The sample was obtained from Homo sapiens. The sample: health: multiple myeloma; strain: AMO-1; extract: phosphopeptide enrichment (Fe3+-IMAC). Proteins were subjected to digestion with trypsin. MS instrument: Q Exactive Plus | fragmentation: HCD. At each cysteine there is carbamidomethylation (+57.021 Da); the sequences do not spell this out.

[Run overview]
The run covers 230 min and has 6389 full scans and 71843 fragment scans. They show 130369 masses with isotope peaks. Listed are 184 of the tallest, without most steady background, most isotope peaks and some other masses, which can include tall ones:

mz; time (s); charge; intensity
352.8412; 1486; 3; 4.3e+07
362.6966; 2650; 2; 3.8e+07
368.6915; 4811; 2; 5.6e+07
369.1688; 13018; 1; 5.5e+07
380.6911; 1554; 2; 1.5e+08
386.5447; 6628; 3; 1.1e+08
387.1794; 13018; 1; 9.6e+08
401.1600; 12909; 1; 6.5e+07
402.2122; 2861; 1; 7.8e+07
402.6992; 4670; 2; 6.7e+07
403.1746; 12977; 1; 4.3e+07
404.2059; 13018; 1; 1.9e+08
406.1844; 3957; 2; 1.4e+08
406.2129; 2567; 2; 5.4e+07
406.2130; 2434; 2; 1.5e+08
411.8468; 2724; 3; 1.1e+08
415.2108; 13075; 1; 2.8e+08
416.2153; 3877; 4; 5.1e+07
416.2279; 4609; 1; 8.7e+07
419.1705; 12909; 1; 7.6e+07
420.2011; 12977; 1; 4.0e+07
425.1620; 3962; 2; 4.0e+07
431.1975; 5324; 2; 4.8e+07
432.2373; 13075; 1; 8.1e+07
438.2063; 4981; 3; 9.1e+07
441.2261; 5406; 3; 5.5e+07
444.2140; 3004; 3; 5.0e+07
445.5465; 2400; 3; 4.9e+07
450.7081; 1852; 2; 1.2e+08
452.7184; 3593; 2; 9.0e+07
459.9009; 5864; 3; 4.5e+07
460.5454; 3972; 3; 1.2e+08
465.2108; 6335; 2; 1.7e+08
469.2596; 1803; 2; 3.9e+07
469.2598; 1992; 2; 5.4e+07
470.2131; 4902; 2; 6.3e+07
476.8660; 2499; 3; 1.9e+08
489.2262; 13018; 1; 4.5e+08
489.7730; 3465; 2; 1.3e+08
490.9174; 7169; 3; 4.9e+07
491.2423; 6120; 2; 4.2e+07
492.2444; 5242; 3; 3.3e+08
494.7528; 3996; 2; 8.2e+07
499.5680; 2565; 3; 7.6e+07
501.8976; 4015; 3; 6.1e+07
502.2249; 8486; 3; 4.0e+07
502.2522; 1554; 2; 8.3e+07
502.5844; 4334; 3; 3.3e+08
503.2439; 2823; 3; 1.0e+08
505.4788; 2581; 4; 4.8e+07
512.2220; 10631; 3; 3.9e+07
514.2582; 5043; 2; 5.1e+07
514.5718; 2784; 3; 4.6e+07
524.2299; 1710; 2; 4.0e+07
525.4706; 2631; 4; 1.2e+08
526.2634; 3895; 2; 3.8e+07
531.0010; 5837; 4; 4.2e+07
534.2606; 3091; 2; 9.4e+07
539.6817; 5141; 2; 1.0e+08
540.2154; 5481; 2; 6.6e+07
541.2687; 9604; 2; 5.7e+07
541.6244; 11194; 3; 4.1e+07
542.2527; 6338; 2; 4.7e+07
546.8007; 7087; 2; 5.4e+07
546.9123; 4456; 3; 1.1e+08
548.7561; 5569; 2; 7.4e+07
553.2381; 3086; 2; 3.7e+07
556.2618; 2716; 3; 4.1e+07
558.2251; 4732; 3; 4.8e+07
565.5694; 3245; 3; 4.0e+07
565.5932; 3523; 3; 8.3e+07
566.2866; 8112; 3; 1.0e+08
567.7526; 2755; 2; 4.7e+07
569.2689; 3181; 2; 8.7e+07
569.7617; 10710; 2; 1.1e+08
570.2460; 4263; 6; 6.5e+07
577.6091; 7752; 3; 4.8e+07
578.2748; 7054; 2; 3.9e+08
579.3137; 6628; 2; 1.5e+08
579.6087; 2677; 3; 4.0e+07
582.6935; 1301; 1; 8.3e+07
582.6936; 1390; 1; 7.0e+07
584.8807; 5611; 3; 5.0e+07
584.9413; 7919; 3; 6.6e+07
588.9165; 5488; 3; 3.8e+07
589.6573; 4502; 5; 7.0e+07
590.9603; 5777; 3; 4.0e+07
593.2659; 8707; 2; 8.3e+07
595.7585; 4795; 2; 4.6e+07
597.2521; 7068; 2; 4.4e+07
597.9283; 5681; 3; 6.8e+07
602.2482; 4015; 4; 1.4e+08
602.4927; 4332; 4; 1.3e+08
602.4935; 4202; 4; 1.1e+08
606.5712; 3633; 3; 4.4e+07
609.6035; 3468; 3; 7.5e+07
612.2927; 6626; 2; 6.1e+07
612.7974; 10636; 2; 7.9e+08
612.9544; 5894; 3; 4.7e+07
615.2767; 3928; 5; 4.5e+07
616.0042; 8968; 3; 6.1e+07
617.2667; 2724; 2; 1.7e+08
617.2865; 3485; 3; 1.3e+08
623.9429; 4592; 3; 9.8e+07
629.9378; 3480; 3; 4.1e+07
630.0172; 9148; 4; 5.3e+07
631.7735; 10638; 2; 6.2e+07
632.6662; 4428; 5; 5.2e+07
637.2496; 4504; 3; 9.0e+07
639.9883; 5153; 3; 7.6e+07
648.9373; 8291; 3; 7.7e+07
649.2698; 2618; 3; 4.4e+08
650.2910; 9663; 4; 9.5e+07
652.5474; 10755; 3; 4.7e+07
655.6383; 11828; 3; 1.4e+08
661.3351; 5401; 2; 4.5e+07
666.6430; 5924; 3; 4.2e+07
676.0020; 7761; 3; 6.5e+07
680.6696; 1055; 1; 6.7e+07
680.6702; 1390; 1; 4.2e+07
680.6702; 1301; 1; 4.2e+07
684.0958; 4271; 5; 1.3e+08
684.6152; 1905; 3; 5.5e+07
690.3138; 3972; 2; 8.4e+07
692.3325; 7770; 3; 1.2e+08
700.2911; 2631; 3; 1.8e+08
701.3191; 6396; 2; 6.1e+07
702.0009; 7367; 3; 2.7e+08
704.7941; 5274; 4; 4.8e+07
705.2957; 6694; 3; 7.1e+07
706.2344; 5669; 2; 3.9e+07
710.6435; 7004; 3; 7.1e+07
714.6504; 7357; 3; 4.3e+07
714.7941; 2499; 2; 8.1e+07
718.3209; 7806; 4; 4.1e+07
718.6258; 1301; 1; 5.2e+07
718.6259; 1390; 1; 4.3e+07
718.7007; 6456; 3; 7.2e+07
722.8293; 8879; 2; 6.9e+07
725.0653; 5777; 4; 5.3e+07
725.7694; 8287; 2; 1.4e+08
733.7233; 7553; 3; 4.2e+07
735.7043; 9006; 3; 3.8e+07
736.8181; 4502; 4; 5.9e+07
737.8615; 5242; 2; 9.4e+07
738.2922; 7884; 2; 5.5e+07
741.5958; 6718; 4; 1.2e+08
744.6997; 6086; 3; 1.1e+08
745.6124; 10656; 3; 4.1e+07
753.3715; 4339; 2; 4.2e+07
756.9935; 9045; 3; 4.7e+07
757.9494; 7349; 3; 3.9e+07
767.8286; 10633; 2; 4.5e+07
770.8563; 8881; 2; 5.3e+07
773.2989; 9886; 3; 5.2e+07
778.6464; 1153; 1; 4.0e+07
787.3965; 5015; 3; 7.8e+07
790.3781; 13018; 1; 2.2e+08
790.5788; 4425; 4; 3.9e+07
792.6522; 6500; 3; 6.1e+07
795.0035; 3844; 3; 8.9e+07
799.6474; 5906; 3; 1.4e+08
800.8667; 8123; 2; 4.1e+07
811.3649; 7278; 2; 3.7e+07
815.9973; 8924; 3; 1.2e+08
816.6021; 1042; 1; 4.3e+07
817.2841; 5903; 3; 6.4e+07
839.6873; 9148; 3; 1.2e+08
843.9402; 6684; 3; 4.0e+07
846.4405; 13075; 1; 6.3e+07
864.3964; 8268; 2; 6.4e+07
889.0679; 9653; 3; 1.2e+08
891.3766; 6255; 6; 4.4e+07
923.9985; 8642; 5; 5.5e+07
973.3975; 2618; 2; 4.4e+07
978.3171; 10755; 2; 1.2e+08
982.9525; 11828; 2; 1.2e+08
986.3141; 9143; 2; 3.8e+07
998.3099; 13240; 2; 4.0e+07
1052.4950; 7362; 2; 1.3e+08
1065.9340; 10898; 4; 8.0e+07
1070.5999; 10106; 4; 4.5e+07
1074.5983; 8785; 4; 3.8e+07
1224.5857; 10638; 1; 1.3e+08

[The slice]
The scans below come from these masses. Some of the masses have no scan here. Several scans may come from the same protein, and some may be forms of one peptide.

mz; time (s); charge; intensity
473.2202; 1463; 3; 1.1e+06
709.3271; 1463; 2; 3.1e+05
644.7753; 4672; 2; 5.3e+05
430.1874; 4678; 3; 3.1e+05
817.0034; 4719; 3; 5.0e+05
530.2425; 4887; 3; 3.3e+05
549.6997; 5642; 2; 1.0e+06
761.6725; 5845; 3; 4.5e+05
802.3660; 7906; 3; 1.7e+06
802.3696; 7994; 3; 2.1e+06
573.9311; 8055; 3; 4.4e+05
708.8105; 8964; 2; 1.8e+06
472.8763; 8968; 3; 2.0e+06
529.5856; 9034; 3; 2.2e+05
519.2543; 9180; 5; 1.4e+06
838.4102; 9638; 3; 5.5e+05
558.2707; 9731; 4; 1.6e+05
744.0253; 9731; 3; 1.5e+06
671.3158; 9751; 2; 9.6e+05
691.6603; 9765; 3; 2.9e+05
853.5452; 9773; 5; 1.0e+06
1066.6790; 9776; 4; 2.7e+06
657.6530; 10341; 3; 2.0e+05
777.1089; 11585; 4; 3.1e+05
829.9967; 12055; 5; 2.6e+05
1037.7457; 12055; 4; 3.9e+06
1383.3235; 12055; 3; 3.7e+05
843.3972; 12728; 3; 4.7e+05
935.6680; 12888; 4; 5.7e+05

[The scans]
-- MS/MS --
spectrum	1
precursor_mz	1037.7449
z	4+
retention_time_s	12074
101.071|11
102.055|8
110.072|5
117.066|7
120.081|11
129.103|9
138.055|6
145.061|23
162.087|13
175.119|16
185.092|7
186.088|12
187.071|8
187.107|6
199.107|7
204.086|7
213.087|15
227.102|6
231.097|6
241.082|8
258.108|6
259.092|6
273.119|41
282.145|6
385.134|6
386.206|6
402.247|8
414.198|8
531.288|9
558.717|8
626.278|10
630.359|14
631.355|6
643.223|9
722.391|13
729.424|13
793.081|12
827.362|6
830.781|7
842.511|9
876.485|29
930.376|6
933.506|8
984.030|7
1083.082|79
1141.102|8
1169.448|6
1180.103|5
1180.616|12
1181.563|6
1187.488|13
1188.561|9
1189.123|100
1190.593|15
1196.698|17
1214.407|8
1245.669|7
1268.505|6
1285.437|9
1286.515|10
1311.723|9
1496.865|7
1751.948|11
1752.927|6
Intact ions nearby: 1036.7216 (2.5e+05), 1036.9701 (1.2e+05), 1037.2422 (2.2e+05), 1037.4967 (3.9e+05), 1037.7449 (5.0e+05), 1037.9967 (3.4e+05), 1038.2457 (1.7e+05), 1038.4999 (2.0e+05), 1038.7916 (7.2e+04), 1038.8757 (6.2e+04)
Putative IDs: {"EEGSLS(ph)DTEADAVSGQLPDPTTNPSAGKDGPSLLVVEQVR picked at isotope +2": 0.40, "EEGS(ph)LSDTEADAVSGQLPDPTTNPSAGKDGPSLLVVEQVR picked at isotope +2": 0.35, "EEGSLSDT(ph)EADAVSGQLPDPTTNPSAGKDGPSLLVVEQVR picked at isotope +2": 0.20}
Too few site-determining ions to place the modification firmly.
Matched peaks for the first candidate:
* 101.071 = imm. Q
* 102.055 = a1
* 117.066 = int GS-CO
* 145.061 = int GS
* 175.119 = y1
* 185.092 = int PS
* 186.088 = int GQ
* 187.071 = int EG
* 187.107 = int VS
* 199.107 = int PT
* 213.087 = int PD
* 231.097 = a2
* 241.082 = b2-H2O
* 258.108 = int EQ
* 259.092 = b2
* 273.119 = int SGQ
* 385.134 = b4-H2O
* 386.206 = int SGQL
* 402.247 = y3
* 414.198 = int PTTN
* 531.288 = y4
* 626.278 = int PDPTTN
* 630.359 = y5
* 722.391 = y21^3
* 729.424 = y6
* 793.081 = y23^3
* 830.781 = y24^3
* 842.511 = y7
* 876.485 = y17^2
* 930.376 = b9-H3PO4
* 933.506 = y18^2
* 984.030 = y19^2
* 1083.082 = y21^2
* 1180.103 = y23-H2O^2
* 1180.616 = y23-NH3^2
* 1189.123 = y23^2
* 1196.698 = y11
* 1214.407 = b11
* 1245.669 = y24^2
* 1285.437 = b12
* 1311.723 = y12
* 1751.948 = y17

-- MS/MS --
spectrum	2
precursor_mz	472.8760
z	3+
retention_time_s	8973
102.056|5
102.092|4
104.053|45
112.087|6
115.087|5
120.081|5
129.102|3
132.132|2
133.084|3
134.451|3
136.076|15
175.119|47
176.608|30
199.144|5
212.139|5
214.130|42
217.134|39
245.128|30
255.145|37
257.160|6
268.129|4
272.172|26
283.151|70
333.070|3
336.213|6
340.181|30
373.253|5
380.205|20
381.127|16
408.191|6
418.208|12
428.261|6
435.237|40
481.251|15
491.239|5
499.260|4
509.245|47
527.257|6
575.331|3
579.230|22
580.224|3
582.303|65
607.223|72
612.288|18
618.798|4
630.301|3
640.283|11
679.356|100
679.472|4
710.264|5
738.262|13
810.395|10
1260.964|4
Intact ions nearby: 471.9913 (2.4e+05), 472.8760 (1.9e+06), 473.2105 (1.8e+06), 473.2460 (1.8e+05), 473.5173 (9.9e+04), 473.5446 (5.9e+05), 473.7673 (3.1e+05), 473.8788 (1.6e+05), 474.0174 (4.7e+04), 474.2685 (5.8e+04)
Putative IDs: {"RGS(ph)PEMPFYPR": 0.99}
Matched peaks:
* 102.056 = imm. E
* 104.053 = imm. M
* 112.087 = imm. R-NH3
* 120.081 = imm. F
* 136.076 = imm. Y
* 175.119 = y1
* 214.130 = b2
* 217.134 = int PF-CO
* 245.128 = int PF
* 255.145 = y2-NH3
* 272.172 = y2
* 283.151 = b3-H3PO4
* 340.181 = y5^2
* 380.205 = b4-H3PO4
* 381.127 = b3
* 408.191 = int PFY
* 418.208 = y3-NH3
* 435.237 = y3
* 509.245 = b5-H3PO4
* 579.230 = a5
* 582.303 = y4
* 607.223 = b5
* 640.283 = b6-H3PO4
* 679.356 = y5
* 710.264 = a6
* 738.262 = b6
* 810.395 = y6

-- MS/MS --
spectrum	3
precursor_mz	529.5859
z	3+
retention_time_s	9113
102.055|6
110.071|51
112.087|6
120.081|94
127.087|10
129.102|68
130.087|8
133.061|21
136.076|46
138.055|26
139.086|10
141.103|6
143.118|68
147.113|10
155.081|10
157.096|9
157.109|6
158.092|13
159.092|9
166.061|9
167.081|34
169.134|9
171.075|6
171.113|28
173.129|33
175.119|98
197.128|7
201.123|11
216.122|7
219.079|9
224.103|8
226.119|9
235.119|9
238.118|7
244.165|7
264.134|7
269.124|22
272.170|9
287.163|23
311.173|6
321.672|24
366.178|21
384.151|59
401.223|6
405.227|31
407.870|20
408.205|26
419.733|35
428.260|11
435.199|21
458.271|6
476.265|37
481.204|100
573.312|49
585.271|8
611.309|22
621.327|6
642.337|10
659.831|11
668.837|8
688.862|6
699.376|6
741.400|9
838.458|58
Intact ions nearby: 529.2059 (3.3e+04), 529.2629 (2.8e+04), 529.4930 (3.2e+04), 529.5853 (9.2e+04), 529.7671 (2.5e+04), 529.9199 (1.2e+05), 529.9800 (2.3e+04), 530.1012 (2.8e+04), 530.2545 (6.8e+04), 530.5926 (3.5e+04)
Putative IDs: {"AVPPGNDPVS(ph)PAMVR": 0.99}
Matched peaks:
* 112.087 = imm. R-NH3
* 143.118 = a2
* 157.109 = y1-H2O
* 158.092 = y1-NH3
* 171.113 = b2
* 175.119 = y1
* 269.124 = int PGN
* 287.163 = y5^2
* 321.672 = y6-H3PO4^2
* 366.178 = int PPGN
* 384.151 = int PGND
* 405.227 = y3
* 419.733 = y8-H3PO4^2
* 476.265 = y4
* 481.204 = int PPGND
* 573.312 = y5
* 611.309 = y12-H3PO4^2
* 642.337 = y6-H3PO4
* 659.831 = y13-H3PO4^2
* 741.400 = y7-H3PO4
* 838.458 = y8-H3PO4

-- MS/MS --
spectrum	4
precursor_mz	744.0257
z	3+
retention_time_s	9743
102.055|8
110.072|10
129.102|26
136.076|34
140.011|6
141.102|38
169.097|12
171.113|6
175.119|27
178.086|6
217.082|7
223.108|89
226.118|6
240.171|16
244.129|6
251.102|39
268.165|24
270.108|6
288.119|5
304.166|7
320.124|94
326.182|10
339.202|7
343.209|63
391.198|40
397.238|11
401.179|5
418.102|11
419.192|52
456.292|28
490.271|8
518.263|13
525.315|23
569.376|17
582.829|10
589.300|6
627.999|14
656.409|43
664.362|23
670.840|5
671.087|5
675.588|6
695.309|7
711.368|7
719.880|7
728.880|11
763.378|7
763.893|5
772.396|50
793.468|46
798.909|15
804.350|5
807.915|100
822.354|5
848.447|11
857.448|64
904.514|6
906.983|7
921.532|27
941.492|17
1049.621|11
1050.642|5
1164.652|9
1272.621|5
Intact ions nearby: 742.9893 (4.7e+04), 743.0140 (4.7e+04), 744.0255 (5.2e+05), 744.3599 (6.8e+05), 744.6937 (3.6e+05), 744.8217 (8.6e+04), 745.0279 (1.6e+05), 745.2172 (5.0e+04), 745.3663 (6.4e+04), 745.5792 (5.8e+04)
Putative IDs: {"SYS(ph)VVASEYDKQHSILPAR": 0.99}
Matched peaks:
* 102.055 = imm. E
* 110.072 = imm. H
* 136.076 = imm. Y
* 141.102 = int PA-CO
* 169.097 = int PA
* 171.113 = int VA
* 175.119 = y1
* 217.082 = int SE
* 223.108 = a2
* 244.129 = int DK
* 251.102 = b2
* 270.108 = int ASE-H2O
* 288.119 = int ASE
* 320.124 = b3-H3PO4
* 326.182 = y3-NH3
* 343.209 = y3
* 397.238 = y7^2
* 418.102 = b3
* 419.192 = b4-H3PO4
* 456.292 = y4
* 518.263 = b5-H3PO4
* 525.315 = y9^2
* 569.376 = y5
* 582.829 = y10^2
* 589.300 = b6-H3PO4
* 656.409 = y6
* 664.362 = y11^2
* 711.368 = prec-H3PO4^3
* 719.880 = y12-H2O^2
* 728.880 = y12^2
* 772.396 = y13^2
* 793.468 = y7
* 798.909 = y14-H2O^2
* 807.915 = y14^2
* 848.447 = y15-H2O^2
* 857.448 = y15^2
* 906.983 = y16^2
* 921.532 = y8
* 941.492 = y17-H3PO4^2
* 1049.621 = y9
* 1164.652 = y10

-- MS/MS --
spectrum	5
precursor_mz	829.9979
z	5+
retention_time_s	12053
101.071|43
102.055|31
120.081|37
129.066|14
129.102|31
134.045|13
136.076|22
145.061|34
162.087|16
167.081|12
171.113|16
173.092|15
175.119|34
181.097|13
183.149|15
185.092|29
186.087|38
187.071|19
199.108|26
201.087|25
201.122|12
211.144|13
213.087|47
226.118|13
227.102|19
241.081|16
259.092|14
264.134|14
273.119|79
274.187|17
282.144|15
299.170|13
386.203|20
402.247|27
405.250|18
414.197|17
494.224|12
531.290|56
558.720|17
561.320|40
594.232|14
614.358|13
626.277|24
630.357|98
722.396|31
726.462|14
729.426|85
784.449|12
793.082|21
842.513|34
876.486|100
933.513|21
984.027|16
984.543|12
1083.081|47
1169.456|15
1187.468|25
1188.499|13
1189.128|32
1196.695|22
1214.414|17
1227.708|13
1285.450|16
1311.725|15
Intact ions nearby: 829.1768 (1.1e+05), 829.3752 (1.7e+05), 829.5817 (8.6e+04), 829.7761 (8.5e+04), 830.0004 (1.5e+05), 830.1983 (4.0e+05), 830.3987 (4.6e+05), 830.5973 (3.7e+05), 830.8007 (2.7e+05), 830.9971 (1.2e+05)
Putative IDs: {"EEGSLS(ph)DTEADAVSGQLPDPTTNPSAGKDGPSLLVVEQVR": 0.45, "EEGS(ph)LSDTEADAVSGQLPDPTTNPSAGKDGPSLLVVEQVR": 0.30, "EEGSLSDT(ph)EADAVSGQLPDPTTNPSAGKDGPSLLVVEQVR": 0.15}
Too few site-determining ions to place the modification firmly.
Matched peaks for the first candidate:
* 101.071 = imm. Q
* 102.055 = a1
* 129.066 = int AG
* 145.061 = int GS
* 167.081 = int PS-H2O
* 171.113 = int AV
* 173.092 = int EA-CO
* 175.119 = y1
* 181.097 = int PT-H2O
* 183.149 = int LP-CO
* 185.092 = int PS
* 186.087 = int GQ
* 187.071 = int EG
* 199.108 = int PT
* 201.087 = int EA
* 201.122 = int SL
* 211.144 = int LP
* 213.087 = int PD
* 241.081 = b2-H2O
* 259.092 = b2
* 273.119 = int SGQ
* 274.187 = y2
* 299.170 = int GQL
* 386.203 = int SGQL
* 402.247 = y3
* 414.197 = int PTTN
* 531.290 = y4
* 626.277 = int PDPTTN
* 630.357 = y5
* 722.396 = y21^3
* 729.426 = y6
* 784.449 = y15^2
* 793.082 = y23^3
* 842.513 = y7
* 876.486 = y17^2
* 933.513 = y18^2
* 984.027 = y19^2
* 1083.081 = y21^2
* 1187.468 = b12-H3PO4
* 1189.128 = y23^2
* 1196.695 = y11
* 1214.414 = b11
* 1285.450 = b12
* 1311.725 = y12

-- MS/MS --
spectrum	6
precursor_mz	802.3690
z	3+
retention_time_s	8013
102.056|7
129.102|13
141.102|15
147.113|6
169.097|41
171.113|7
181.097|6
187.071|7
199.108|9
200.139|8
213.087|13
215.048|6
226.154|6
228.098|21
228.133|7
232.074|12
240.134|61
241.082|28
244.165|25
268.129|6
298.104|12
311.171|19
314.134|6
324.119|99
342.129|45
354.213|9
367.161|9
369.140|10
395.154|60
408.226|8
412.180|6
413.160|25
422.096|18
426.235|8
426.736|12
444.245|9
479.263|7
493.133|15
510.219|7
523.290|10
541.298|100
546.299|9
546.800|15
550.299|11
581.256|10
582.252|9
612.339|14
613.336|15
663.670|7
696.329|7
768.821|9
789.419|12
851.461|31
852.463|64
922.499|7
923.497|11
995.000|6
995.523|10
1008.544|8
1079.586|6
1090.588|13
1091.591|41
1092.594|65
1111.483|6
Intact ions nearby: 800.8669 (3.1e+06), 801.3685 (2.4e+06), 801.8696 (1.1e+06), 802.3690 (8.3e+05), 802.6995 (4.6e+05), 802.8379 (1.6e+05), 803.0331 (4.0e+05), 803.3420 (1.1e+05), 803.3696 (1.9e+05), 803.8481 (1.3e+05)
Putative IDs: {"ACSPTSGS(ph)PTAGTAATAEHVVQPK": 0.30, "ACS(ph)PTSGSPTAGTAATAEHVVQPK": 0.20, "ACSPT(ph)SGSPTAGTAATAEHVVQPK": 0.20, "ACSPTS(ph)GSPTAGTAATAEHVVQPK": 0.15}
Too few site-determining ions to place the modification firmly.
Matched peaks for the first candidate:
* 102.056 = imm. E
* 129.102 = y1-H2O
* 147.113 = y1
* 226.154 = y2-H2O
* 232.074 = b2
* 244.165 = y2
* 354.213 = y6^2
* 696.329 = y21^3
* 789.419 = y16^2
* 995.000 = y21-H3PO4^2
* 1008.544 = y9
* 1079.586 = y10

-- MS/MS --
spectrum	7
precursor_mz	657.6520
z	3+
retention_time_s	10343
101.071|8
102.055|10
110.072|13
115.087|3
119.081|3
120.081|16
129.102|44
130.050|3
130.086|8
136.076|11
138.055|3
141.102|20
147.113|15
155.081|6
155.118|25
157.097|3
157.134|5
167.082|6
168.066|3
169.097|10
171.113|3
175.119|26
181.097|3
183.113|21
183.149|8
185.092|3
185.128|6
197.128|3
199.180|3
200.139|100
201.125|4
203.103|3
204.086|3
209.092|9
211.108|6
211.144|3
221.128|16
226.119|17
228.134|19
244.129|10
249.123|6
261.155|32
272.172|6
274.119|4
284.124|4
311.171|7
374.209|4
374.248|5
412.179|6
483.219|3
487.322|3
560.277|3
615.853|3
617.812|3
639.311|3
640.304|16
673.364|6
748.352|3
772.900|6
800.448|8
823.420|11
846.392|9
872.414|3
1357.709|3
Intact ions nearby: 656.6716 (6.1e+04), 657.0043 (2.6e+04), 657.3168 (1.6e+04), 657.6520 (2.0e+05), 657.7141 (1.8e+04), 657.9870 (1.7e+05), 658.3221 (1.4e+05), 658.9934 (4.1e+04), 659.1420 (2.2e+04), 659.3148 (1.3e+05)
Putative IDs: {"NITFTCPRT(ph)PSELINK": 0.95}
Matched peaks:
* 102.055 = imm. E
* 120.081 = imm. F
* 129.102 = y1-H2O
* 130.086 = y1-NH3
* 147.113 = y1
* 200.139 = a2
* 211.108 = b2-NH3
* 228.134 = b2
* 244.129 = y2-NH3
* 261.155 = y2
* 311.171 = b3-H2O
* 487.322 = y4
* 617.812 = y10^2
* 748.352 = y12^2
* 772.900 = y13-H3PO4^2
* 800.448 = y7
* 823.420 = y14-H3PO4^2
* 872.414 = y14^2

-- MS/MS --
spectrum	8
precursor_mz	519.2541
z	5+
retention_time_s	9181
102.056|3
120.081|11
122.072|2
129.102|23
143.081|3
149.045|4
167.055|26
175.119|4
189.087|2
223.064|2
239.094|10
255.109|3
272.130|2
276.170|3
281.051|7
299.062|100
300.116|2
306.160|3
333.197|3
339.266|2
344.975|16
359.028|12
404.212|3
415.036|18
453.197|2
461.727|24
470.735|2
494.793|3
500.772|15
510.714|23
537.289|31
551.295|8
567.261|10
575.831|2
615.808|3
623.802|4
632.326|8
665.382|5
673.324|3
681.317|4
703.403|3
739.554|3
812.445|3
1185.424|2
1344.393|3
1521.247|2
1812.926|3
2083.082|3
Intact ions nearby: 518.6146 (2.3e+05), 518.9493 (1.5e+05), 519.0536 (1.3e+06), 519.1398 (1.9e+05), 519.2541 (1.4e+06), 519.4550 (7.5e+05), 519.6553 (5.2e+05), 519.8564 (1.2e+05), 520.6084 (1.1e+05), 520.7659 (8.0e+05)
Putative IDs: {"DRPRS(ph)VNDLLDETSTFKPGHAR picked at isotope +1": 0.99}
Matched peaks:
* 102.056 = imm. E
* 120.081 = imm. F
* 175.119 = y1
* 255.109 = b2-NH3
* 333.197 = y6^2
* 404.212 = b7-H3PO4^2
* 453.197 = b7^2
* 461.727 = b8-H3PO4^2
* 500.772 = y9^2
* 510.714 = b8^2
* 537.289 = y5
* 551.295 = y10^2
* 567.261 = b9^2
* 615.808 = y11^2
* 623.802 = b10^2
* 632.326 = b11-H3PO4^2
* 665.382 = y6
* 673.324 = y12^2
* 681.317 = b11^2
* 812.445 = y7

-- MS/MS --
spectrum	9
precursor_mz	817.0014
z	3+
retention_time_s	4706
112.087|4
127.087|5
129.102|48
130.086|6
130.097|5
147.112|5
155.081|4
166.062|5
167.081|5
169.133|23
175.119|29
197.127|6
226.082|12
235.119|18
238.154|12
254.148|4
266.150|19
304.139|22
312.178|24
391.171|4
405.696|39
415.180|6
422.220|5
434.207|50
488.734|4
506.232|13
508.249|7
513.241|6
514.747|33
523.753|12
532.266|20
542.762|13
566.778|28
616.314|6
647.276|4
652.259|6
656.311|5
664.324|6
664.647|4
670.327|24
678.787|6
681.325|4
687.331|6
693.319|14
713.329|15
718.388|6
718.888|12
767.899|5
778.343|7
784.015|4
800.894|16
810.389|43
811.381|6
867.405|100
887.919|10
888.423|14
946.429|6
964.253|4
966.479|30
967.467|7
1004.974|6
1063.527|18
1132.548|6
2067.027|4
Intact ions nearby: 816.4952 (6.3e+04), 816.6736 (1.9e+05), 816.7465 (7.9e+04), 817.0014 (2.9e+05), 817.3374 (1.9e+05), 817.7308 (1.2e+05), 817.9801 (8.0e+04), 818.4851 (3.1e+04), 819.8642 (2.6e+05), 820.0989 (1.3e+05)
Putative IDs: {"SSS(ph)PHSSPGNTVS(ph)PVGPGSQEHR picked at isotope +1": 0.60, "SS(ph)SPHSSPGNTVS(ph)PVGPGSQEHR picked at isotope +1": 0.15, "S(ph)SSPHSSPGNTVS(ph)PVGPGSQEHR picked at isotope +1": 0.15}
Too few site-determining ions to place the modification firmly.
Matched peaks for the first candidate:
* 112.087 = imm. R-NH3
* 127.087 = int PG-CO
* 155.081 = int PG
* 169.133 = int PV-CO
* 175.119 = y1
* 197.127 = int PV
* 235.119 = int PH
* 254.148 = int PVG
* 312.178 = y2
* 405.696 = y7^2
* 434.207 = y8^2
* 506.232 = int PHSSP
* 523.753 = y10-NH3^2
* 532.266 = y10^2
* 566.778 = y11-H3PO4^2
* 616.314 = y12-H3PO4^2
* 656.311 = y5
* 713.329 = y6
* 784.015 = prec-H3PO4^3
* 800.894 = y16-H3PO4^2
* 810.389 = y7
* 867.405 = y8
* 887.919 = y18-H3PO4^2
* 888.423 = y18-H3PO4^2 iso1
* 966.479 = y9
* 1004.974 = y20-H3PO4^2
* 1063.527 = y10
* 1132.548 = y11-H3PO4

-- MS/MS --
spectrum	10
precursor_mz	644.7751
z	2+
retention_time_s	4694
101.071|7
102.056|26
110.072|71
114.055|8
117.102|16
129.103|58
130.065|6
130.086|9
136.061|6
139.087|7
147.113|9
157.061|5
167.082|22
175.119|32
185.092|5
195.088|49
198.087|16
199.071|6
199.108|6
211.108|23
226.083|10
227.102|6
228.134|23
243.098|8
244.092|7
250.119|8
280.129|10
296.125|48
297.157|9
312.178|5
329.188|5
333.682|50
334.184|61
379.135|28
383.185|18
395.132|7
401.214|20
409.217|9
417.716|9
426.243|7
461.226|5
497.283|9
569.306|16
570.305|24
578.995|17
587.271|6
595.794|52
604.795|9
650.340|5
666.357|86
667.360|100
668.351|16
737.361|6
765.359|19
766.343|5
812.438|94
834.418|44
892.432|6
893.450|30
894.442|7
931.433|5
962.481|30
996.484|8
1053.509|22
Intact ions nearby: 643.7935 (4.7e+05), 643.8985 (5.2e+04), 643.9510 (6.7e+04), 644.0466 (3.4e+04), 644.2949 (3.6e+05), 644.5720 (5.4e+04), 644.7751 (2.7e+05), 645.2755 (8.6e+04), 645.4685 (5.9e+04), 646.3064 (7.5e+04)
Putative IDs: {"HGS(ph)DPAFAPGPR": 0.99}
Matched peaks:
* 110.072 = imm. H
* 175.119 = y1
* 195.088 = b2
* 329.188 = y3
* 379.135 = b4-H3PO4
* 409.217 = y4-NH3
* 426.243 = y4
* 497.283 = y5
* 595.794 = prec-H3PO4^2
* 812.438 = y8
* 996.484 = y10-H3PO4
* 1053.509 = y11-H3PO4

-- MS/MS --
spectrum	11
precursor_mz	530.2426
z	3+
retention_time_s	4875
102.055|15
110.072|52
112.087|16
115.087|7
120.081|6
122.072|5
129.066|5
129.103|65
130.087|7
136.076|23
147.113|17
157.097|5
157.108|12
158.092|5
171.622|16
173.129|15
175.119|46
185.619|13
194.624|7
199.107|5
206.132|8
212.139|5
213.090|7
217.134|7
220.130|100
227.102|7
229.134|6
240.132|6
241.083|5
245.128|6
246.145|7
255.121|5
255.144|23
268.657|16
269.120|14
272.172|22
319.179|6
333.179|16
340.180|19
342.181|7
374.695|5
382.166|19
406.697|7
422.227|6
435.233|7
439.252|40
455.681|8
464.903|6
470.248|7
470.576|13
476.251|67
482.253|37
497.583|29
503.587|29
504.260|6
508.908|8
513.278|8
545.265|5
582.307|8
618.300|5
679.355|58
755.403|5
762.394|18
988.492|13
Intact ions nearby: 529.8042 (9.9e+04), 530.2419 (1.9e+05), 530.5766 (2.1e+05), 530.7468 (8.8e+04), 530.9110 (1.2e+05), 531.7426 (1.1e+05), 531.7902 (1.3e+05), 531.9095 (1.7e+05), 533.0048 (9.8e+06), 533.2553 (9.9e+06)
Against scan 2, this peptide measures about 172.10 Da heavier. Recurring here: scan 2's y1, y2, y3, y4, y5 and y5^2.
Putative IDs: {"RRGS(ph)PEM(ox)PFYPR": 0.99}
Matched peaks:
* 102.055 = imm. E
* 112.087 = imm. R-NH3
* 120.081 = imm. F
* 136.076 = imm. Y
* 157.108 = b2^2
* 158.092 = y1-NH3
* 175.119 = y1
* 185.619 = b3^2
* 199.107 = int PE-CO
* 217.134 = int PF-CO
* 220.130 = b4-H3PO4^2
* 227.102 = int PE
* 245.128 = int PF
* 255.144 = y2-NH3
* 268.657 = b5-H3PO4^2
* 269.120 = b4^2
* 272.172 = y2
* 333.179 = b6-H3PO4^2
* 340.180 = y5^2
* 382.166 = b6^2
* 406.697 = b7-H3PO4^2
* 435.233 = y3
* 439.252 = b4-H3PO4
* 455.681 = b7^2
* 497.583 = prec-H3PO4^3
* 508.908 = prec-CH4SO^3
* 582.307 = y4
* 679.355 = y5
* 762.394 = y6-CH4SO
* 988.492 = y8-CH4SO

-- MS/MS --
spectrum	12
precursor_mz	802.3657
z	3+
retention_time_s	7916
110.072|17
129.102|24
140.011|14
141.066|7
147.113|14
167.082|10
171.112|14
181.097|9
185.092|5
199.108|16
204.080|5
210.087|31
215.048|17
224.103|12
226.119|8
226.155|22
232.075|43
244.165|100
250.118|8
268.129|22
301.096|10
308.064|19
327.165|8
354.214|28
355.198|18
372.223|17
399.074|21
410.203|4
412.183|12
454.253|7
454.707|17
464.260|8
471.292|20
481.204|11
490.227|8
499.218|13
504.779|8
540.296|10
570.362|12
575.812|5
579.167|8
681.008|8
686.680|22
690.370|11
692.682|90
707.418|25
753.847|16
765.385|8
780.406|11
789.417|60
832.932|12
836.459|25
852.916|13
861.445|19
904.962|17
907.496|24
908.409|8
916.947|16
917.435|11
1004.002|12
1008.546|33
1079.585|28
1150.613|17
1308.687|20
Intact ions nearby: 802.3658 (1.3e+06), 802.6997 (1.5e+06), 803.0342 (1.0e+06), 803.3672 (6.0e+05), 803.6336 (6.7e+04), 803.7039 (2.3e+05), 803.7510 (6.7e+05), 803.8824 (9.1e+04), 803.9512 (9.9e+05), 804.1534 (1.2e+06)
Putative IDs: {"ACS(ph)PTSGSPTAGTAATAEHVVQPK": 0.99}
Matched peaks:
* 110.072 = imm. H
* 129.102 = y1-H2O
* 147.113 = y1
* 167.082 = int SP-H2O
* 171.112 = int PT-CO
* 181.097 = int PT-H2O
* 185.092 = int SP
* 199.108 = int PT
* 204.080 = a2
* 226.119 = int QP
* 226.155 = y2-H2O
* 232.075 = b2
* 244.165 = y2
* 301.096 = b3-H3PO4
* 327.165 = int PTAG
* 354.214 = y6^2
* 355.198 = y3-NH3
* 372.223 = y3
* 399.074 = b3
* 454.253 = y8^2
* 464.260 = int HVVQ
* 471.292 = y4
* 504.779 = y9^2
* 540.296 = y10^2
* 570.362 = y5
* 575.812 = y11^2
* 579.167 = b5-H2O
* 690.370 = y14^2
* 707.418 = y6
* 780.406 = y16-H2O^2
* 789.417 = y16^2
* 832.932 = y17^2
* 836.459 = y7
* 861.445 = y18^2
* 904.962 = y19^2
* 907.496 = y8
* 1004.002 = y21^2
* 1008.546 = y9
* 1079.585 = y10
* 1150.613 = y11
* 1308.687 = y13

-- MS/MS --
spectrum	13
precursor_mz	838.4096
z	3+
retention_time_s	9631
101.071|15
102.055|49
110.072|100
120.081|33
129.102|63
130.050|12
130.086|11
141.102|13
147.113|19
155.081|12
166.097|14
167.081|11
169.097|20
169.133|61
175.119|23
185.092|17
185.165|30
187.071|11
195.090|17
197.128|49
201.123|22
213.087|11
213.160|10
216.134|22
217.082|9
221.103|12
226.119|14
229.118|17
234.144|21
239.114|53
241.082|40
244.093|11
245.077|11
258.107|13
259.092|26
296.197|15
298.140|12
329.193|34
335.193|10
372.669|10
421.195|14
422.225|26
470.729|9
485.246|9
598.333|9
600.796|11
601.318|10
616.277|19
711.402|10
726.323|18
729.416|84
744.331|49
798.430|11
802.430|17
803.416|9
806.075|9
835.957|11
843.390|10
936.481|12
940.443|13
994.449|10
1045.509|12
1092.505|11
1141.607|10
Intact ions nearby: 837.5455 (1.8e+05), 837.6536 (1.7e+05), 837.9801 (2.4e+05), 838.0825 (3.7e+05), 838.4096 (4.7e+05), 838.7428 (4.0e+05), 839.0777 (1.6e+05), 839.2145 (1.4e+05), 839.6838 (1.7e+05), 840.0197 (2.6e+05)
Putative IDs: {"HTTFEQPVFS(ph)VSKQSPPISTSK picked at isotope +1": 0.90}
Matched peaks:
* 101.071 = imm. Q
* 102.055 = imm. E
* 110.072 = imm. H
* 120.081 = imm. F
* 129.102 = y1-H2O
* 130.086 = y1-NH3
* 147.113 = y1
* 167.081 = int SP-H2O
* 169.133 = int PV-CO
* 185.092 = int SP
* 197.128 = int PV
* 201.123 = int IS
* 216.134 = y2-H2O
* 221.103 = b2-H2O
* 226.119 = int QP
* 234.144 = y2
* 239.114 = b2
* 258.107 = int EQ
* 335.193 = y3
* 372.669 = b6^2
* 421.195 = b7^2
* 422.225 = y4
* 470.729 = b8^2
* 616.277 = b5
* 711.402 = y7-H2O
* 726.323 = b6-H2O
* 729.416 = y7
* 744.331 = b6
* 798.430 = y8-H2O
* 835.957 = y16-H3PO4^2

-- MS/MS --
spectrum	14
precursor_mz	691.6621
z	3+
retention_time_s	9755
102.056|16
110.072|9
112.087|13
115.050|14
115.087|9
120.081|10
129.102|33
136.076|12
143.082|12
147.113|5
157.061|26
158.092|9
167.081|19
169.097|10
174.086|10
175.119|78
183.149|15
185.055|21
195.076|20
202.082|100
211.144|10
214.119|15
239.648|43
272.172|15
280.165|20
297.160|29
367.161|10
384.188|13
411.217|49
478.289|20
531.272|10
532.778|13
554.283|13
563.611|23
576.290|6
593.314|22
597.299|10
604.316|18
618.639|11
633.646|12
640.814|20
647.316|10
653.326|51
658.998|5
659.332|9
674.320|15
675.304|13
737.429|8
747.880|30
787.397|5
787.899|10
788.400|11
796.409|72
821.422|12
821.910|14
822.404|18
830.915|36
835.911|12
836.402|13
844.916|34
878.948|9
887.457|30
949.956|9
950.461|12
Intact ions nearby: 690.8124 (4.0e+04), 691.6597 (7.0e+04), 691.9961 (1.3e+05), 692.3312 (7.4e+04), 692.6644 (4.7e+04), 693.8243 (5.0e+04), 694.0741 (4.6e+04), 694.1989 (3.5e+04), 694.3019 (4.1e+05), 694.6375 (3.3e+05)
Putative IDs: {"SNIS(ph)PLTSEKDLDDFRR": 0.99}
Matched peaks:
* 102.056 = imm. E
* 112.087 = imm. R-NH3
* 120.081 = imm. F
* 158.092 = y1-NH3
* 174.086 = a2
* 175.119 = y1
* 183.149 = int PL-CO
* 185.055 = b2-NH3
* 202.082 = b2
* 211.144 = int PL
* 239.648 = y3^2
* 297.160 = y4^2
* 384.188 = b4-H3PO4
* 411.217 = y6^2
* 478.289 = y3
* 532.778 = y8^2
* 576.290 = y4-NH3
* 593.314 = y4
* 597.299 = y9^2
* 640.814 = y10^2
* 658.998 = prec-H3PO4^3
* 659.332 = prec-H3PO4^3 iso1
* 674.320 = b12-H2O^2
* 747.880 = y12^2
* 787.397 = y13-H2O^2
* 787.899 = y13-NH3^2
* 788.400 = y13-NH3^2 iso1
* 796.409 = y13^2
* 821.422 = y6
* 830.915 = y14-H3PO4^2
* 887.457 = y15-H3PO4^2

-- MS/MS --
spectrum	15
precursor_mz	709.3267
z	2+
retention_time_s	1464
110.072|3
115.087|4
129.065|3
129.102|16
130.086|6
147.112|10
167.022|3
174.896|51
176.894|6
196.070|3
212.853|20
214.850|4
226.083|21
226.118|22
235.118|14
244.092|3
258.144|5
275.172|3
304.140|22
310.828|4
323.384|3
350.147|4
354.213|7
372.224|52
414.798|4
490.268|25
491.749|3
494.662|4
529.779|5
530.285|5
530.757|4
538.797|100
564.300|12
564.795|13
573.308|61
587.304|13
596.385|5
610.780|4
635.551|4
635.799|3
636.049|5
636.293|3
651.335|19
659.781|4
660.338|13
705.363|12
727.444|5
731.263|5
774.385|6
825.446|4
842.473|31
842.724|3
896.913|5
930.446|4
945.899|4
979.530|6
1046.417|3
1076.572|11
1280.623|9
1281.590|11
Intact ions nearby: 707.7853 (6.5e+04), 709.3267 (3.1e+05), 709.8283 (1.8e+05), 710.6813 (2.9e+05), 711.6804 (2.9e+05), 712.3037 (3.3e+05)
Putative IDs: {"SSS(ph)PHDKNLPQK": 0.95}
Matched peaks:
* 110.072 = imm. H
* 129.102 = y1-H2O
* 130.086 = y1-NH3
* 147.112 = y1
* 226.118 = int PQ
* 235.118 = int PH
* 244.092 = b3-H3PO4
* 258.144 = y2-NH3
* 275.172 = y2
* 350.147 = int PHD
* 354.213 = y3-H2O
* 372.224 = y3
* 490.268 = y8^2
* 530.285 = y9-NH3^2
* 538.797 = y9^2
* 573.308 = y10-H3PO4^2
* 660.338 = prec-H3PO4^2
* 705.363 = int PHDKNL
* 727.444 = y6
* 825.446 = y7-NH3
* 842.473 = y7
* 979.530 = y8
* 1046.417 = b9
* 1076.572 = y9

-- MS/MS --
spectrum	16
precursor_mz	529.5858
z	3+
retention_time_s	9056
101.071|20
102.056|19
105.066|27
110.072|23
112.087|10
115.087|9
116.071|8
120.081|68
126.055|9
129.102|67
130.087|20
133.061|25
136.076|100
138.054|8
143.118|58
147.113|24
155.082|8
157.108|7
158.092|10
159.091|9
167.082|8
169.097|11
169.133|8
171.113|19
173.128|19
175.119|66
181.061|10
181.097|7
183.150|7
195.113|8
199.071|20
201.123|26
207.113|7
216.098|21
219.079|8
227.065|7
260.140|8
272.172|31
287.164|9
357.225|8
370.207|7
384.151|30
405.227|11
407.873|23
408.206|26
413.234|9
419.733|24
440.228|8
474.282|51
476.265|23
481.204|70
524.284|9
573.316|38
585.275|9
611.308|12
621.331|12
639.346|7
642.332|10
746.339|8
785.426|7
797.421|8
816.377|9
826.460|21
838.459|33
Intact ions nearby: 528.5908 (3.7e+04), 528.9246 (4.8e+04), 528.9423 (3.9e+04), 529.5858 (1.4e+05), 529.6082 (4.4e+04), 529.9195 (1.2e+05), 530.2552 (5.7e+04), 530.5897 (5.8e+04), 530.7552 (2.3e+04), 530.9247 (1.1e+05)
Same precursor as scan 3. Shared peaks include scan 3's b2, y1, y3, y4, y5 and y5^2.
Putative IDs: {"AVPPGNDPVS(ph)PAMVR": 0.99}
Matched peaks:
* 112.087 = imm. R-NH3
* 143.118 = a2
* 157.108 = y1-H2O
* 158.092 = y1-NH3
* 171.113 = b2
* 175.119 = y1
* 287.164 = y5^2
* 384.151 = int PGND
* 405.227 = y3
* 419.733 = y8-H3PO4^2
* 476.265 = y4
* 481.204 = int PPGND
* 573.316 = y5
* 611.308 = y12-H3PO4^2
* 642.332 = y6-H3PO4
* 838.459 = y8-H3PO4

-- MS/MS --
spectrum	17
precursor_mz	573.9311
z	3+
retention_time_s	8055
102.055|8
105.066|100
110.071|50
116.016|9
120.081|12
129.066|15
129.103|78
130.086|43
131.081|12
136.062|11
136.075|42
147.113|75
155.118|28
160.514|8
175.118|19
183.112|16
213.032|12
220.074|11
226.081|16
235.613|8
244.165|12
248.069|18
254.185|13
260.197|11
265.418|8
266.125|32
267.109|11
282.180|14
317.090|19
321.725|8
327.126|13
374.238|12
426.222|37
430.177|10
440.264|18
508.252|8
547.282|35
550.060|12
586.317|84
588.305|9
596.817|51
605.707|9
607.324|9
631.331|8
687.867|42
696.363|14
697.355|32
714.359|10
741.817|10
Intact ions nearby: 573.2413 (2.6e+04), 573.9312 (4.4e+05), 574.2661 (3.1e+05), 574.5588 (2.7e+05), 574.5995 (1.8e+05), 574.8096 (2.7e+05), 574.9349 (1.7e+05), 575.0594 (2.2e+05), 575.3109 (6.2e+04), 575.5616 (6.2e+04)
Putative IDs: {"SCS(ph)LVLEHQPDNIK": 0.98}
Matched peaks:
* 102.055 = imm. E
* 110.071 = imm. H
* 129.103 = y1-H2O
* 130.086 = y1-NH3
* 147.113 = y1
* 220.074 = a2
* 248.069 = b2
* 260.197 = y2
* 266.125 = int HQ
* 267.109 = int EH
* 317.090 = b3-H3PO4
* 327.126 = int PDN
* 374.238 = y3
* 426.222 = y7^2
* 430.177 = b4-H3PO4
* 508.252 = int LEHQ
* 547.282 = y9^2
* 586.317 = y5
* 588.305 = y10-NH3^2
* 596.817 = y10^2
* 687.867 = y12-H3PO4^2
* 696.363 = y6-H2O
* 697.355 = y6-NH3

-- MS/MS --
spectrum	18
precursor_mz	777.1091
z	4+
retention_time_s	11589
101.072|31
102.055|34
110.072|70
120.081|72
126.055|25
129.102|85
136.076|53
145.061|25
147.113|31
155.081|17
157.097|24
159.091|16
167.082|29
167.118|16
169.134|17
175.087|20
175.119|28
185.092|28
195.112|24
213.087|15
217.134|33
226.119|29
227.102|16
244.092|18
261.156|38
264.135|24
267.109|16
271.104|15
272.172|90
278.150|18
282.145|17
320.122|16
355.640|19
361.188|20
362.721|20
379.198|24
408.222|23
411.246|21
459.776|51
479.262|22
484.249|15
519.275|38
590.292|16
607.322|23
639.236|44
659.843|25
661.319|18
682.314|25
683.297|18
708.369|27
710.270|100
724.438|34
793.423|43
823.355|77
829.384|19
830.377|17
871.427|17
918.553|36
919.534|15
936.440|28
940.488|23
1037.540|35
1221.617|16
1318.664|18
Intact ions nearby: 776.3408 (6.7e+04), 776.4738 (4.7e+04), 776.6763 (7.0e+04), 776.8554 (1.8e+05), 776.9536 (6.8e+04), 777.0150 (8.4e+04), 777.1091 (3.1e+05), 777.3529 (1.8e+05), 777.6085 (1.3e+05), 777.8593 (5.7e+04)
Putative IDs: {"HEDEQALLDQNSQT(ph)PPPSPFSVQAFNK picked at isotope +1": 0.50, "HEDEQALLDQNS(ph)QTPPPSPFSVQAFNK picked at isotope +1": 0.45}
Too few site-determining ions to place the modification firmly.
Matched peaks for the first candidate:
* 101.072 = imm. Q
* 102.055 = imm. E
* 110.072 = imm. H
* 120.081 = imm. F
* 129.102 = y1-H2O
* 147.113 = y1
* 157.097 = int PS-CO
* 167.082 = int PS-H2O
* 167.118 = int PP-CO
* 185.092 = int PS
* 195.112 = int PP
* 244.092 = int DQ
* 261.156 = y2
* 264.135 = int PPS-H2O
* 267.109 = b2
* 282.145 = int PPS
* 320.122 = b5^2
* 355.640 = b6^2
* 379.198 = int PPPS
* 408.222 = y3
* 479.262 = y4
* 519.275 = y9^2
* 590.292 = y5-NH3
* 607.322 = y5
* 639.236 = b5
* 659.843 = y12^2
* 708.369 = y13^2
* 710.270 = b6
* 793.423 = y7
* 823.355 = b7
* 936.440 = b8
* 940.488 = y8
* 1037.540 = y9
* 1221.617 = y11

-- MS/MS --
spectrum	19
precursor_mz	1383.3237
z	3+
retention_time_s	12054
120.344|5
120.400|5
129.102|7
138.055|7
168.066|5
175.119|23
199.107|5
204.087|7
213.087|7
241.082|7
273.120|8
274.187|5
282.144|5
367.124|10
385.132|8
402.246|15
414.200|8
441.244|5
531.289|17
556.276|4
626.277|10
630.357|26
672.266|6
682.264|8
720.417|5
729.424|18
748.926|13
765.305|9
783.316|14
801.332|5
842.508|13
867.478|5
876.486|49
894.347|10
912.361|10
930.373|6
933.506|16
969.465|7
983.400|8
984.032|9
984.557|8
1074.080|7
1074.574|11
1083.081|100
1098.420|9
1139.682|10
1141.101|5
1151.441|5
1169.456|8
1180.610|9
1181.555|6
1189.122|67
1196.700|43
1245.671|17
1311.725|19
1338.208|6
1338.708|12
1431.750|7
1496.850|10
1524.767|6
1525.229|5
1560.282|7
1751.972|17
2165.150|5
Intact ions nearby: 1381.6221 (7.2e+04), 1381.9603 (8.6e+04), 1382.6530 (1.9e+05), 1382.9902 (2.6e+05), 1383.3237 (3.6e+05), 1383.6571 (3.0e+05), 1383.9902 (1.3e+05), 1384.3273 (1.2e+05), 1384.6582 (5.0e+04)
Putative IDs: {"EEGSLS(ph)DTEADAVSGQ(deam)LPDPTTNPSAGKDGPSLLVVEQVR picked at isotope +1": 0.25, "EEGSLS(ph)DTEADAVSGQLPDPTTNPSAGKDGPSLLVVEQVR picked at isotope +2": 0.25, "EEGS(ph)LSDTEADAVSGQLPDPTTNPSAGKDGPSLLVVEQVR picked at isotope +2": 0.20, "EEGSLSDTEADAVS(ph)GQLPDPTTNPSAGKDGPSLLVVEQVR picked at isotope +2": 0.15}
Matched peaks for the first candidate:
* 175.119 = y1
* 199.107 = int PT
* 213.087 = int PD
* 241.082 = b2-H2O
* 274.187 = y2
* 385.132 = b4-H2O
* 402.246 = y3
* 414.200 = int PTTN
* 441.244 = int PSAGK
* 531.289 = y4
* 556.276 = int PSAGKD
* 626.277 = int PDPTTN
* 630.357 = y5
* 720.417 = y13^2
* 729.424 = y6
* 748.926 = y14^2
* 801.332 = b8-H3PO4
* 842.508 = y7
* 867.478 = y17-H2O^2
* 876.486 = y17^2
* 930.373 = b9-H3PO4
* 933.506 = y18^2
* 984.032 = y19^2
* 1074.080 = y21-H2O^2
* 1074.574 = y21-NH3^2
* 1083.081 = y21^2
* 1139.682 = y10
* 1180.610 = y23-NH3^2
* 1189.122 = y23^2
* 1196.700 = y11
* 1245.671 = y24^2
* 1311.725 = y12
* 1338.708 = y26^2
* 1431.750 = y28^2
* 1496.850 = y14
* 1524.767 = y30^2
* 1560.282 = y31^2
* 1751.972 = y17
* 2165.150 = y21

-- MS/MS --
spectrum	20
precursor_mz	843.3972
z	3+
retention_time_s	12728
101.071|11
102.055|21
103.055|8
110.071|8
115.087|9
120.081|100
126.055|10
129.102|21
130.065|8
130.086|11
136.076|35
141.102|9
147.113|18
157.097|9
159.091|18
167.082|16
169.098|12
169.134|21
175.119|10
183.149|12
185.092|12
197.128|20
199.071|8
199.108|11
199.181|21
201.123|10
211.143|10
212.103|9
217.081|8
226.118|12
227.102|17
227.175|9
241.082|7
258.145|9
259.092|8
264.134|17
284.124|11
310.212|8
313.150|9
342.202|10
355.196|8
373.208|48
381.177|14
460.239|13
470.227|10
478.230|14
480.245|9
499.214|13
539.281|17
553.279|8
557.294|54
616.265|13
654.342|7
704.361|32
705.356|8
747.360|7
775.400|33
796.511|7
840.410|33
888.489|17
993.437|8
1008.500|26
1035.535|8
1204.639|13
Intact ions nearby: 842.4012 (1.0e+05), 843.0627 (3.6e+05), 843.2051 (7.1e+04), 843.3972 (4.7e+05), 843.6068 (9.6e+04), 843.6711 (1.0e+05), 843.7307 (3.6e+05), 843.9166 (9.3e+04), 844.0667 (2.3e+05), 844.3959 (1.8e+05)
Putative IDs: no reliable match

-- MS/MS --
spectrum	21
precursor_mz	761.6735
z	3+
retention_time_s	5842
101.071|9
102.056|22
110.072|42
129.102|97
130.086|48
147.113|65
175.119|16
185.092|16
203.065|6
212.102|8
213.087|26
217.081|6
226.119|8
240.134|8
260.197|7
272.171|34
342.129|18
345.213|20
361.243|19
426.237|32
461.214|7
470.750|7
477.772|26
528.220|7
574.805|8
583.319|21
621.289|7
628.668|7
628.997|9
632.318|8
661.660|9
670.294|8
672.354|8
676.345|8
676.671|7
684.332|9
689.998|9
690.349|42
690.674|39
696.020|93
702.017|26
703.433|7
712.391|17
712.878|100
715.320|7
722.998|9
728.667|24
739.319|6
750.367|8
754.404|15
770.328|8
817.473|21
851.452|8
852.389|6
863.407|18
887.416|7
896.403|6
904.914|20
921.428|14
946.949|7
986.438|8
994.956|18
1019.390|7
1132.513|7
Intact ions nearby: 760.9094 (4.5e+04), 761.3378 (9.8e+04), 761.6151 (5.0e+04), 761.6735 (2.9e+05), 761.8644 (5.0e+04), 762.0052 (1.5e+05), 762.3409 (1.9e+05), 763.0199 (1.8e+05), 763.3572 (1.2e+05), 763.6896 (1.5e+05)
Putative IDs: {"SDSHSRS(ph)LS(ph)PNHNTLQTLK picked at isotope +1": 0.45, "SDSHS(ph)RSLS(ph)PNHNTLQTLK picked at isotope +1": 0.20, "SDS(ph)HSRSLS(ph)PNHNTLQTLK picked at isotope +1": 0.20, "S(ph)DSHSRSLS(ph)PNHNTLQTLK picked at isotope +1": 0.10}
Too few site-determining ions to place the modification firmly.
Matched peaks for the first candidate:
* 101.071 = imm. Q
* 110.072 = imm. H
* 129.102 = y1-H2O
* 130.086 = y1-NH3
* 147.113 = y1
* 203.065 = b2
* 260.197 = y2
* 361.243 = y3
* 477.772 = y8^2
* 574.805 = y10-NH3^2
* 583.319 = y10^2
* 670.294 = b6
* 703.433 = y6
* 728.667 = prec-H3PO4^3
* 739.319 = b7-H3PO4
* 817.473 = y7
* 852.389 = b8-H3PO4
* 1019.390 = b9-H3PO4

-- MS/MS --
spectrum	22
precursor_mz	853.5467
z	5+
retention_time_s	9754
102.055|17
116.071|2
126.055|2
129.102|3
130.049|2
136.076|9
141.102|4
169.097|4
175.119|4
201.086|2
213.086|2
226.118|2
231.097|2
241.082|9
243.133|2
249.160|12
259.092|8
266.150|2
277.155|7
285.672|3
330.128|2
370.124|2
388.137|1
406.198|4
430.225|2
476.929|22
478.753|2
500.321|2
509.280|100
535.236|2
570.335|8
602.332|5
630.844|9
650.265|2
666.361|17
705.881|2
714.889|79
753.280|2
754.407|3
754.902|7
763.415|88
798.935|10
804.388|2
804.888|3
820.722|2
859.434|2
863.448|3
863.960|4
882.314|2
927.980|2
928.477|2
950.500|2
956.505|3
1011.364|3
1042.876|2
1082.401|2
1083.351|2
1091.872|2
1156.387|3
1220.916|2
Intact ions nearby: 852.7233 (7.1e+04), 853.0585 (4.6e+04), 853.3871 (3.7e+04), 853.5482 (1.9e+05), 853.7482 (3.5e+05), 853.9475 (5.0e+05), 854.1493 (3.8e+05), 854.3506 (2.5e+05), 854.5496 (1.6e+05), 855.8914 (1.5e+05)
Putative IDs: {"YLEEDNS(ph)DES(ph)DAEGEHGDGAEEEAPPAGPRPGPEPAGLGR": 0.90}
Matched peaks:
* 102.055 = imm. E
* 136.076 = imm. Y
* 141.102 = int AP-CO
* 169.097 = int AP
* 175.119 = y1
* 201.086 = int AE
* 226.118 = int PAG
* 231.097 = int EE-CO
* 241.082 = int EE-H2O
* 243.133 = int LE
* 249.160 = a2
* 259.092 = int EE
* 266.150 = int APP
* 277.155 = b2
* 285.672 = y6^2
* 330.128 = int AEE
* 370.124 = int EEE-H2O
* 388.137 = int EEE
* 406.198 = b3
* 476.929 = y15^3
* 509.280 = y16^3
* 535.236 = b4
* 570.335 = y6
* 602.332 = y12^2
* 630.844 = y13^2
* 650.265 = b5
* 666.361 = y14^2
* 705.881 = y15-H2O^2
* 714.889 = y15^2
* 754.407 = y16-H2O^2
* 754.902 = y16-NH3^2
* 763.415 = y16^2
* 798.935 = y17^2
* 863.448 = y18^2
* 927.980 = y19^2
* 928.477 = y19^2 iso1
* 950.500 = y10
* 1091.872 = b20-H3PO4^2
* 1156.387 = b21-H3PO4^2
* 1220.916 = b22-H3PO4^2

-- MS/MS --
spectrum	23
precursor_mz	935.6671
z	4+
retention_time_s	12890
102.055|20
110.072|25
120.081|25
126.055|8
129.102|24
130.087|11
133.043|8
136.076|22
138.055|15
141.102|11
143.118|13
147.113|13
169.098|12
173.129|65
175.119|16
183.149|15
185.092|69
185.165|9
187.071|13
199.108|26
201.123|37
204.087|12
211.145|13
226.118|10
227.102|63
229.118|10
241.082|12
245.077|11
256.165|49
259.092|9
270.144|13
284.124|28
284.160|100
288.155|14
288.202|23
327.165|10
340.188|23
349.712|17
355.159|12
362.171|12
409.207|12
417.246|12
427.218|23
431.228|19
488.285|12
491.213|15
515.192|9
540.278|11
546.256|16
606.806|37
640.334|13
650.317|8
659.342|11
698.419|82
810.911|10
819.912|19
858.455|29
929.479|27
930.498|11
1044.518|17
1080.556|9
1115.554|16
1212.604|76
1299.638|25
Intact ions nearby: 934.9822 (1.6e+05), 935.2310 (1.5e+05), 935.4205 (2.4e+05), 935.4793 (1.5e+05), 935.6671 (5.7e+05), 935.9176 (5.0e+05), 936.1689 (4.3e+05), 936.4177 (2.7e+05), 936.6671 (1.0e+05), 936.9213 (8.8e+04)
Putative IDs: no confident match

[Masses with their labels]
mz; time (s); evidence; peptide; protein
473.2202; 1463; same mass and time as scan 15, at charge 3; SSS(ph)PHDKNLPQK; MYCBP2
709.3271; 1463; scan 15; SSS(ph)PHDKNLPQK; MYCBP2
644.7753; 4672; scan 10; HGS(ph)DPAFAPGPR; FAM83H
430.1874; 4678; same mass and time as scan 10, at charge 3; HGS(ph)DPAFAPGPR; FAM83H
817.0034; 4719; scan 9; SSS(ph)PHSSPGNTVS(ph)PVGPGSQEHR picked at isotope +1 (site uncertain); PRDM1
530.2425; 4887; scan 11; RRGS(ph)PEM(ox)PFYPR; PRDM1
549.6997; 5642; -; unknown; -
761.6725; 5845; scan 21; SDSHSRS(ph)LS(ph)PNHNTLQTLK picked at isotope +1 (site uncertain); MYCBP2
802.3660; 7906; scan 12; ACS(ph)PTSGSPTAGTAATAEHVVQPK; PRDM1
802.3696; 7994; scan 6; ACSPTSGS(ph)PTAGTAATAEHVVQPK (site uncertain); PRDM1
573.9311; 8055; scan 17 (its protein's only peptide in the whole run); SCS(ph)LVLEHQPDNIK; FKBP8 (rests on one peptide)
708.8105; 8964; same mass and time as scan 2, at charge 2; RGS(ph)PEMPFYPR; PRDM1
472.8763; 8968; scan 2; RGS(ph)PEMPFYPR; PRDM1
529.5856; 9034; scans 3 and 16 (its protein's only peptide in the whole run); AVPPGNDPVS(ph)PAMVR; USP19 (rests on one peptide)
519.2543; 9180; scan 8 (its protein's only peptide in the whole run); DRPRS(ph)VNDLLDETSTFKPGHAR picked at isotope +1; PLEKHM3 (rests on one peptide)
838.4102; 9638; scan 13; HTTFEQPVFS(ph)VSKQSPPISTSK picked at isotope +1; TTK
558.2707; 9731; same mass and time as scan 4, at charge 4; SYS(ph)VVASEYDKQHSILPAR; MYCBP2
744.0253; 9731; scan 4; SYS(ph)VVASEYDKQHSILPAR; MYCBP2
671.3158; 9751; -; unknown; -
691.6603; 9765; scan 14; SNIS(ph)PLTSEKDLDDFRR; PRDM1
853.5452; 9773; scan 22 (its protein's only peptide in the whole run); YLEEDNS(ph)DES(ph)DAEGEHGDGAEEEAPPAGPRPGPEPAGLGR; UNC93B1 (rests on one peptide)
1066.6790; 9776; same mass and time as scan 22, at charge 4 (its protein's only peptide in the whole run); YLEEDNS(ph)DES(ph)DAEGEHGDGAEEEAPPAGPRPGPEPAGLGR; UNC93B1 (rests on one peptide)
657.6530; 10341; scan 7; NITFTCPRT(ph)PSELINK; MAP4
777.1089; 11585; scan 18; HEDEQALLDQNSQT(ph)PPPSPFSVQAFNK picked at isotope +1 (site uncertain); MYCBP2
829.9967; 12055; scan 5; EEGSLS(ph)DTEADAVSGQLPDPTTNPSAGKDGPSLLVVEQVR (site uncertain); LRRC47
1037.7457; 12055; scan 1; EEGSLS(ph)DTEADAVSGQLPDPTTNPSAGKDGPSLLVVEQVR picked at isotope +2 (site uncertain); LRRC47
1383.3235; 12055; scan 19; EEGSLS(ph)DTEADAVSGQ(deam)LPDPTTNPSAGKDGPSLLVVEQVR picked at isotope +1 (modification uncertain); LRRC47
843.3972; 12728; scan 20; unknown; -
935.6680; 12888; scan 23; unknown; -

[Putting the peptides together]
- Scans 2, 6, 9, 11, 12 and 14: 5 peptides of PR domain zinc finger protein 1 (PRDM1, O75626). These scans cover residues 269-296, 349-371 and 509-532 of its 825 residues.
- Scans 4, 15, 18 and 21: 4 peptides of E3 ubiquitin-protein ligase MYCBP2 (MYCBP2, O75592). These scans cover residues 2670-2696, 2781-2799, 2842-2853 and 3476-3494 of its 4678 residues.